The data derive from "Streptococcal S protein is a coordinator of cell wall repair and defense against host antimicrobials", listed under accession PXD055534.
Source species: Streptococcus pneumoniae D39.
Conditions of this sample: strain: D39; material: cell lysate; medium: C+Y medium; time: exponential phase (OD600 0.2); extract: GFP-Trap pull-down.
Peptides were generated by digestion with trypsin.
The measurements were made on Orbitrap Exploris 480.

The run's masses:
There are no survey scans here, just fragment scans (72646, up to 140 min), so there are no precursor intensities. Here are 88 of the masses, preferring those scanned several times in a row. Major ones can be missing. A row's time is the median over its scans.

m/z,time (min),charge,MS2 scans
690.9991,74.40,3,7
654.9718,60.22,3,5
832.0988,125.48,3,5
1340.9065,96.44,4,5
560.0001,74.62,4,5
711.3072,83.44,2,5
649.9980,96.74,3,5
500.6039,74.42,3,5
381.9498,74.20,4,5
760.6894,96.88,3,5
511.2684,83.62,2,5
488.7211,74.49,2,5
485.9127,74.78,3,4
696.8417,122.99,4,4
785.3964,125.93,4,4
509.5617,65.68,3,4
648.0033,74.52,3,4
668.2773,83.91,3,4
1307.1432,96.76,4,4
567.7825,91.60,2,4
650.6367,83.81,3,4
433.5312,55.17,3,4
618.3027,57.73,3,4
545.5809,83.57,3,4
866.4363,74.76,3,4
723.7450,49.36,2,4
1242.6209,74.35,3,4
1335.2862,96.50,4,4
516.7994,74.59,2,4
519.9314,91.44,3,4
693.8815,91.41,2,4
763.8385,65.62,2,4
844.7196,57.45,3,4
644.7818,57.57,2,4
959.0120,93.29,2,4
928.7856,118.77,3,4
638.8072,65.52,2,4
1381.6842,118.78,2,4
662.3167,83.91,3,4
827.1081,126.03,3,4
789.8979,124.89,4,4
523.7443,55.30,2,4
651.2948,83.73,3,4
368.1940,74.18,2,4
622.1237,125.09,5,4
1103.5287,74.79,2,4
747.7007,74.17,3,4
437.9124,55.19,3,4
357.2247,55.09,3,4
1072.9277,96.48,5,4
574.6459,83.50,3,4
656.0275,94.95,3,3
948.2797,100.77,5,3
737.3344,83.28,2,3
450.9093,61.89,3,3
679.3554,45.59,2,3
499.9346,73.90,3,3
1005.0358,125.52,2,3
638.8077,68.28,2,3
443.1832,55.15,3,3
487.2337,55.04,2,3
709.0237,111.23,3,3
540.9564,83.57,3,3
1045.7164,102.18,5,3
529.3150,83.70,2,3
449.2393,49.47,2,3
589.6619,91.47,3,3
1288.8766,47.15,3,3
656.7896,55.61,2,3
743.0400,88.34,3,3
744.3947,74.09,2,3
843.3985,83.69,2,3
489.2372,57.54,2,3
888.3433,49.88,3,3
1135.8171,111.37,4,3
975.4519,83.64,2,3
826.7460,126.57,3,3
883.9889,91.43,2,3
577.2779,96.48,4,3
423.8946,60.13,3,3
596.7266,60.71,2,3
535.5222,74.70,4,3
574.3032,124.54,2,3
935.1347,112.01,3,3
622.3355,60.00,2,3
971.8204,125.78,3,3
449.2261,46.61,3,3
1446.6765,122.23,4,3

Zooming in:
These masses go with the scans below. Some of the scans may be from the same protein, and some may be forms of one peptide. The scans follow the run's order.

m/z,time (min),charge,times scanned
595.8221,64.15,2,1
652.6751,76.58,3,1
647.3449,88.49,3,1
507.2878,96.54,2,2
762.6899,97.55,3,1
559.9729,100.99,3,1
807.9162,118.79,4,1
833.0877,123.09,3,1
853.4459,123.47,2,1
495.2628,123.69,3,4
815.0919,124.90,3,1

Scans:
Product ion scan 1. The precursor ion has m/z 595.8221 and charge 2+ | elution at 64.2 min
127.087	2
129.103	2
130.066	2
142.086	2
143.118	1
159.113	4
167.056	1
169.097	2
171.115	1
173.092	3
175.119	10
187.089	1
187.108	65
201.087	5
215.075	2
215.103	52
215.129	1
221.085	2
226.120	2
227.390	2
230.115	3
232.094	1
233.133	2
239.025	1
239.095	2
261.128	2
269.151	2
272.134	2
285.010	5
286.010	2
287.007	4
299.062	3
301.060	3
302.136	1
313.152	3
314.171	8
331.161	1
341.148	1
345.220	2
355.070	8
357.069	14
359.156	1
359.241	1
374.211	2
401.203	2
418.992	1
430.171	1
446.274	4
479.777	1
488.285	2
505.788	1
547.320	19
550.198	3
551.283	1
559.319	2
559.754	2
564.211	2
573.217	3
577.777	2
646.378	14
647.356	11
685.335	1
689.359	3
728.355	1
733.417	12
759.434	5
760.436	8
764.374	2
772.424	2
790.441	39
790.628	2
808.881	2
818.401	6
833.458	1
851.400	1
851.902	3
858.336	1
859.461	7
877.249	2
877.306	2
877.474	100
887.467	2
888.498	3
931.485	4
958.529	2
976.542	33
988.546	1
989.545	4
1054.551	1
Ion assignments: 143.12 -> internal AV-CO | 171.12 -> internal AV | 173.09 -> internal TA | 175.12 -> y1 | 187.11 -> a2 | 215.10 -> b2 | 232.09 -> internal SGS | 314.17 -> b3 | 331.16 -> internal VSGS | 401.20 -> b4 | 446.27 -> y4 | 547.32 -> y5 | 733.42 -> y7 | 772.42 -> y8-H2O | 790.44 -> y8 | 859.46 -> y9-H2O | 877.47 -> y9 | 958.53 -> y10-H2O | 976.54 -> y10
Candidates, best first:
1. DVVSGSVTTAVR (99%)

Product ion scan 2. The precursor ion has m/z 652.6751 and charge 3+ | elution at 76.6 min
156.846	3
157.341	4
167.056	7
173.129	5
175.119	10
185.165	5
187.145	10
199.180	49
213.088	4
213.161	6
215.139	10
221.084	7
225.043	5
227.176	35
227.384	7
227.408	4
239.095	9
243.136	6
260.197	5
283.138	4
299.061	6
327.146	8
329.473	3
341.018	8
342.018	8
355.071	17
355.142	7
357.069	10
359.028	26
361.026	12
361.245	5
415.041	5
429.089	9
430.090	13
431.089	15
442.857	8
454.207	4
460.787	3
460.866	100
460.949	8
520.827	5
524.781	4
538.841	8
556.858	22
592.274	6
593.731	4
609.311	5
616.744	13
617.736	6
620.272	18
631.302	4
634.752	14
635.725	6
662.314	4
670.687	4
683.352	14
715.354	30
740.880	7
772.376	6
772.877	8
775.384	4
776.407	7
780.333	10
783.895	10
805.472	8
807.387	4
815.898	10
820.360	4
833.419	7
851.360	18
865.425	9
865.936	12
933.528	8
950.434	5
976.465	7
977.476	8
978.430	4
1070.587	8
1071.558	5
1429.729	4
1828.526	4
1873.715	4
Ion assignments: 199.18 -> a2 | 227.18 -> b2 | 260.20 -> y2 | 361.25 -> y3 | 609.31 -> y10++ | 683.35 -> b12++ | 715.35 -> y12++ | 772.38 -> y13++ | 772.88 -> y13++ 13C | 783.90 -> y14-CH4SO++ | 805.47 -> y7 | 807.39 -> y14-NH3++ | 815.90 -> y14++ | 865.43 -> y15++ | 933.53 -> y8 | 1070.59 -> y9
Candidates, best first:
1. ILVSNPDM[Oxidation]HQTLTETLK (99%)

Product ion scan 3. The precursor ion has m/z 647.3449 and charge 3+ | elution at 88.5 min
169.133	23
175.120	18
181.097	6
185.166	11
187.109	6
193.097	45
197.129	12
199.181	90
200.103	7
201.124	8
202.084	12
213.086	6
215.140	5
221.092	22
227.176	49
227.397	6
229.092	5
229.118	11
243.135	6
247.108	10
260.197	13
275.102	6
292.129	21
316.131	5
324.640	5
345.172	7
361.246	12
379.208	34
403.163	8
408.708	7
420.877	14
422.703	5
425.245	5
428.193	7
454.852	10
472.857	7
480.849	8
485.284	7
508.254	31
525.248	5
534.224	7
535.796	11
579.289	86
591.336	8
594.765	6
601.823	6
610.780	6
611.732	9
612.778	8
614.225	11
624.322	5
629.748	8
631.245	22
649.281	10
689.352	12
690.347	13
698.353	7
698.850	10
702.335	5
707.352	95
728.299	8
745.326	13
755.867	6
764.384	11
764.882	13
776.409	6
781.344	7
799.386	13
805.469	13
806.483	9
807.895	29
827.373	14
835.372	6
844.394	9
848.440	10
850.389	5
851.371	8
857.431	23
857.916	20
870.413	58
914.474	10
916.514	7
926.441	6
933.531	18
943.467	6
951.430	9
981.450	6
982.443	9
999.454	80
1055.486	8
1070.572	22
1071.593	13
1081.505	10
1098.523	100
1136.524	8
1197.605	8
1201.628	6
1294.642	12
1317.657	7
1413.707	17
Against scan 2, the neutral mass is about 15.99 Da lighter. Recurring here: that scan's b2, y2, y3, y7 and y8. Moved by the same mass, divided by the ion's charge: that scan's y12++ to 707.35, y13++ to 764.38, y14++ to 807.90, y15++ to 857.43.
Ion assignments: 199.18 -> a2 | 227.18 -> b2 | 260.20 -> y2 | 361.25 -> y3 | 535.80 -> y9++ | 591.34 -> y5 | 698.35 -> y12-H2O++ | 698.85 -> y12-NH3++ | 707.35 -> y12++ | 755.87 -> y13-NH3++ | 764.38 -> y13++ | 764.88 -> y13++ 13C | 799.39 -> y14-NH3++ | 805.47 -> y7 | 807.90 -> y14++ | 857.43 -> y15++ | 933.53 -> y8 | 1201.63 -> y10 | 1413.71 -> y12
Candidates, best first:
1. ILVSNPDMHQTLTETLK (99%)

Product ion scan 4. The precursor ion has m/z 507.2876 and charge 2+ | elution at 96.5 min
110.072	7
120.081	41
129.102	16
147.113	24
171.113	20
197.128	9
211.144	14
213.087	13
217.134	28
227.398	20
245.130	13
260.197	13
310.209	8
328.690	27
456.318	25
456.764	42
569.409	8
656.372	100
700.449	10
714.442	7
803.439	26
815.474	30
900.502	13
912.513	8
Ion assignments: 129.10 -> y1-H2O | 147.11 -> y1 | 171.11 -> a2 | 260.20 -> y2 | 456.32 -> y4 | 456.76 -> y8++ | 569.41 -> y5 | 700.45 -> y6 | 815.47 -> y7 | 912.51 -> y8
Candidates, best first:
1. TPDMLPVLK (99%)

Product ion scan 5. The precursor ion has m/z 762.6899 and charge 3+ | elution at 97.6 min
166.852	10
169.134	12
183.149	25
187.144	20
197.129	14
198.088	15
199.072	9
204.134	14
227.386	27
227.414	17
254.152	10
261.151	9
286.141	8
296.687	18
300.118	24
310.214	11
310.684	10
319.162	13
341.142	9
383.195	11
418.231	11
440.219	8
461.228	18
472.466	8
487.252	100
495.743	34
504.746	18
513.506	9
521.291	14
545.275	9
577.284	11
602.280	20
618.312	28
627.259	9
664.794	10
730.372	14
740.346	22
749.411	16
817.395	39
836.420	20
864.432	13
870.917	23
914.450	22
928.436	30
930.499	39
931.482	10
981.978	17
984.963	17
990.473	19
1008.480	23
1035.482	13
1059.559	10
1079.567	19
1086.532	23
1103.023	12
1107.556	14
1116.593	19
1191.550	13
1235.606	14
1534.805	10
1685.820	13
Ion assignments: 199.07 -> b2-H2O | 204.13 -> y2 | 300.12 -> b3-H2O | 319.16 -> y3 | 418.23 -> y4 | 664.79 -> y12++ | 870.92 -> y16++ | 928.44 -> y17++ | 984.96 -> y18++ | 1035.48 -> y19++ | 1191.55 -> y11
Candidates, best first:
1. DTTIDGLEIHENDNLGMVDGK (90%)

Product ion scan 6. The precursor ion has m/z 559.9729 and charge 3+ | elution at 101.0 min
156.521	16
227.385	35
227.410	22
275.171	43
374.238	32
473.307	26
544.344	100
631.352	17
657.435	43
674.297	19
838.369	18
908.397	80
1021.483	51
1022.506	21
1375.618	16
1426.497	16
Ion assignments: 275.17 -> y3 | 374.24 -> y4 | 473.31 -> y5 | 544.34 -> y6 | 674.30 -> b6 | 908.40 -> b8 | 1021.48 -> b9
Candidates, best first:
1. SAEEKEYALIAVVAGK (90%)

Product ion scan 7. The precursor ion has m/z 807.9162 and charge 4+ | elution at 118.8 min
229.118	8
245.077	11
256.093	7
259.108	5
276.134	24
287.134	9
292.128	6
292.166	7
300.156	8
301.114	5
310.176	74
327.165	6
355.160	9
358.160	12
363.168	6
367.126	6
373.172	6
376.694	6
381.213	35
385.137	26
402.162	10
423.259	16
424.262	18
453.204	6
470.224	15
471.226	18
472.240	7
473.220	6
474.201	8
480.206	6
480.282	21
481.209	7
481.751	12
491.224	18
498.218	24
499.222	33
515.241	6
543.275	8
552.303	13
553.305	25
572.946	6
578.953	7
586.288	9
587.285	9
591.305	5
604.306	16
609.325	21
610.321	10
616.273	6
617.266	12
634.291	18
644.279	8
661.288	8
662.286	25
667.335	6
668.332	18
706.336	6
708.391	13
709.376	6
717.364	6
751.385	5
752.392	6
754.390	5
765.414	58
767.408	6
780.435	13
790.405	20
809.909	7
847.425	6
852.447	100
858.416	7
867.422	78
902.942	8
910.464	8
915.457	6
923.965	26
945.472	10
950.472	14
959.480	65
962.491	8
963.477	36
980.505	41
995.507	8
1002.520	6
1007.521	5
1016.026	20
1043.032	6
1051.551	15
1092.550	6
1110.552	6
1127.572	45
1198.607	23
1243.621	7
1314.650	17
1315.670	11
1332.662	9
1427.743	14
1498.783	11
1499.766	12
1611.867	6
Ion assignments: 229.12 -> internal DL | 245.08 -> internal DE | 276.13 -> internal FQ | 287.13 -> internal SQA | 292.13 -> b3 | 292.17 -> y2-H2O | 300.16 -> internal DLA | 301.11 -> internal GQD | 310.18 -> y2 | 355.16 -> internal KDE-H2O | 358.16 -> internal DEL | 363.17 -> internal FSQ | 373.17 -> internal KDE | 381.21 -> y3 | 402.16 -> internal TGQD | 473.22 -> b5-H2O | 474.20 -> b5-NH3 | 480.28 -> y4 | 481.75 -> y9-H2O++ | 491.22 -> b5 | 587.29 -> b6-NH3 | 591.31 -> y5-H2O | 604.31 -> b6 | 609.33 -> y5 | 708.39 -> y6 | 717.36 -> b13++ | 765.41 -> y7 | 809.91 -> b15++ | 847.43 -> b8 | 852.45 -> y8 | 858.42 -> b16-H2O++ | 867.42 -> b16++ | 915.46 -> b17-NH3++ | 923.97 -> b17++ | 950.47 -> b18-H2O++ | 959.48 -> b18++ | 962.49 -> y9-H2O | 963.48 -> y9-NH3 | 980.51 -> y9 | 1007.52 -> b19-NH3++ | 1016.03 -> b19++ | 1043.03 -> b20-NH3++ | 1051.55 -> b20++ | 1110.55 -> y10-NH3 | 1127.57 -> y10 | 1198.61 -> y11 | 1314.65 -> b12-H2O | 1315.67 -> b12-NH3 | 1332.66 -> b12
Candidates, best first:
1. GFSQAIKDKDELTGQDLALAFQSGVEVAYK (99%)

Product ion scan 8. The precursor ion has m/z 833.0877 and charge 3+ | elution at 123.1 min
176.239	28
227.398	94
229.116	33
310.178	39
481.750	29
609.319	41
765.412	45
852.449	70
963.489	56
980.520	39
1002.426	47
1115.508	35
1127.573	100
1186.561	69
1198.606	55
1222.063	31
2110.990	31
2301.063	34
Compared with scan 7, the neutral mass is about 731.39 Da lighter. Shared peaks include that scan's y2, y5, y7, y8, y9, y10 and y11.
Ion assignments: 229.12 -> internal DL | 310.18 -> y2 | 481.75 -> y9-H2O++ | 609.32 -> y5 | 765.41 -> y7 | 852.45 -> y8 | 963.49 -> y9-NH3 | 980.52 -> y9 | 1002.43 -> b9 | 1115.51 -> b10 | 1127.57 -> y10 | 1186.56 -> b11 | 1198.61 -> y11
Candidates, best first:
1. DKDELTGQDLALAFQSGVEVAYK (90%)

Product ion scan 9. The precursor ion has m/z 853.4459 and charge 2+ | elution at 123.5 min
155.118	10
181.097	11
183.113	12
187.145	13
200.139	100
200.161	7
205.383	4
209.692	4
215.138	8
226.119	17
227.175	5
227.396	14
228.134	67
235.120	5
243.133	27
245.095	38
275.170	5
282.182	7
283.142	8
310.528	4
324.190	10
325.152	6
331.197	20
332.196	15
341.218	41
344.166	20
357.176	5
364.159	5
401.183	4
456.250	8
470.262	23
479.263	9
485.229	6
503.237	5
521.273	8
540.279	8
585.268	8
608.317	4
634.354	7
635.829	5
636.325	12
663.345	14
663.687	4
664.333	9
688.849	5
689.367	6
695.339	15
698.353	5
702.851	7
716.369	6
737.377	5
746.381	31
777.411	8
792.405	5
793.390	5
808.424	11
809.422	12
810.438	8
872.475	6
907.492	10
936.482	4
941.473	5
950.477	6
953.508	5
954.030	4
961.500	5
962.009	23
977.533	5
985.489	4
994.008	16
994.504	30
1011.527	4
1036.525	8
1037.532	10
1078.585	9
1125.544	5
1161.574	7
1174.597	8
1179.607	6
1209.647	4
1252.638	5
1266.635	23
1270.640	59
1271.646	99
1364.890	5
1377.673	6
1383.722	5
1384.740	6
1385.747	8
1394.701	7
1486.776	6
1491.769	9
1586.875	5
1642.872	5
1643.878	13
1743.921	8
Ion assignments: 187.15 -> a2 | 215.14 -> b2 | 331.20 -> y3 | 479.26 -> b5-H2O | 664.33 -> y6 | 688.85 -> y13-H2O++ | 737.38 -> y14-H2O++ | 746.38 -> y14++ | 777.41 -> y7 | 872.48 -> y8-H2O | 977.53 -> y9 | 1078.59 -> y10 | 1266.64 -> y12 | 1377.67 -> y13-NH3 | 1394.70 -> y13 | 1491.77 -> y14
Candidates, best first:
1. TLPQGMTSLLAFDPSK (90%)
Probable second peptide in the scan: NLIEVPM[Oxidation]VGTTIPHEVLSEFGGAK (3+, m/z 852.11): 228.13 -> b2 | 275.17 -> y3 | 332.20 -> y4 | 341.22 -> b3 | 470.26 -> b4 | 695.34 -> y7 | 808.42 -> y8 | 907.49 -> y9 | 1270.64 -> y12 | 1383.72 -> y13

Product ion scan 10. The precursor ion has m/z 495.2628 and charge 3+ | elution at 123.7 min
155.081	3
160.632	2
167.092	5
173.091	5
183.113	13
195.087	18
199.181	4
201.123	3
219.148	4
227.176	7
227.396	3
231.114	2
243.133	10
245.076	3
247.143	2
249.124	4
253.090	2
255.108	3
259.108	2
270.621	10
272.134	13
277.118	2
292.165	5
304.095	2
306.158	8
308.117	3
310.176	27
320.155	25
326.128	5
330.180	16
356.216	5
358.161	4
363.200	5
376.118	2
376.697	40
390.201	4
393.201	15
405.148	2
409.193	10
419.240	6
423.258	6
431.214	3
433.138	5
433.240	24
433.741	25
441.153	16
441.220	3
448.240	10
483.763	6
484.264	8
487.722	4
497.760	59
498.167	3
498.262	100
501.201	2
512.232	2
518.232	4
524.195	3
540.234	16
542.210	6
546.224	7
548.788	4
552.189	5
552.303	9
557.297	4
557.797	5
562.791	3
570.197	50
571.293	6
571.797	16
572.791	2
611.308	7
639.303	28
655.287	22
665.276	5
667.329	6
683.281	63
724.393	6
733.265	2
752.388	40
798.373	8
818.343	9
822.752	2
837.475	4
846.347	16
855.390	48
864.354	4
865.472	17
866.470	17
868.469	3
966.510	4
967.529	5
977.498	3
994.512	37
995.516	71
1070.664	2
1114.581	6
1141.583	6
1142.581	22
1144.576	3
Ion assignments: -
Candidates, best first: unidentified

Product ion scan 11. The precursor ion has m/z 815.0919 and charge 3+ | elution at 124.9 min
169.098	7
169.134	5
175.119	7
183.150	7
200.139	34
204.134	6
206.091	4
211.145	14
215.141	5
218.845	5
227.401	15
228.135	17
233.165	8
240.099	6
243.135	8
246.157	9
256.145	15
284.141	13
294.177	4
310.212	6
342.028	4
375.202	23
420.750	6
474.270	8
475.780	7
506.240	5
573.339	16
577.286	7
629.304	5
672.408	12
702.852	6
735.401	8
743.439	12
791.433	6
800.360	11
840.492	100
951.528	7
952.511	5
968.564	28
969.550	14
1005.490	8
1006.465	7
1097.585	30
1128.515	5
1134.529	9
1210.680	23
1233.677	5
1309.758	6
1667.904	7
Ion assignments: 169.10 -> internal PA | 175.12 -> y1 | 200.14 -> a2 | 215.14 -> internal LE-CO | 228.14 -> b2 | 243.14 -> internal LE | 246.16 -> y2 | 375.20 -> b3 | 420.75 -> y8++ | 474.27 -> y4 | 475.78 -> y9-H2O++ | 506.24 -> b4 | 573.34 -> y5 | 577.29 -> b5 | 672.41 -> y6 | 743.44 -> y7 | 840.49 -> y8 | 951.53 -> y9-NH3 | 968.56 -> y9 | 1005.49 -> b10 | 1097.59 -> y10 | 1134.53 -> b11 | 1210.68 -> y11 | 1309.76 -> y12 | 1667.90 -> y16
Candidates, best first:
1. NIFMAAQSAAEVLEQPAVVVEAR (99%)

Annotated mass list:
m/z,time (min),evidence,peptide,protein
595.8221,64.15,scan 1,DVVSGSVTTAVR,DhaL domain-containing protein (A0A0H2ZQS9)
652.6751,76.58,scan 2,ILVSNPDM[Oxidation]HQTLTETLK,DhaL domain-containing protein (A0A0H2ZQS9)
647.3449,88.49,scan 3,ILVSNPDMHQTLTETLK,DhaL domain-containing protein (A0A0H2ZQS9)
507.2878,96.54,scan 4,TPDMLPVLK,DhaL domain-containing protein (A0A0H2ZQS9)
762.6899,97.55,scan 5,DTTIDGLEIHENDNLGMVDGK,DhaL domain-containing protein (A0A0H2ZQS9)
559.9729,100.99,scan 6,SAEEKEYALIAVVAGK,DhaL domain-containing protein (A0A0H2ZQS9)
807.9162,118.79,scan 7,GFSQAIKDKDELTGQDLALAFQSGVEVAYK,DhaL domain-containing protein (A0A0H2ZQS9)
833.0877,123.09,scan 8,DKDELTGQDLALAFQSGVEVAYK,DhaL domain-containing protein (A0A0H2ZQS9)
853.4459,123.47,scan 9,TLPQGMTSLLAFDPSK,DhaL domain-containing protein (A0A0H2ZQS9)
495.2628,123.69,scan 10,unassigned,-
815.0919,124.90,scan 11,NIFMAAQSAAEVLEQPAVVVEAR,DhaL domain-containing protein (A0A0H2ZQS9)

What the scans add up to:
- Scans 1, 2, 3, 4, 5, 6, 7, 8, 9 and 11: 9 peptides of DhaL domain-containing protein (SPD_0403, A0A0H2ZQS9). These scans cover residues 92-121, 170-178, 334-349, 397-435 and 450-499 of its 555 residues.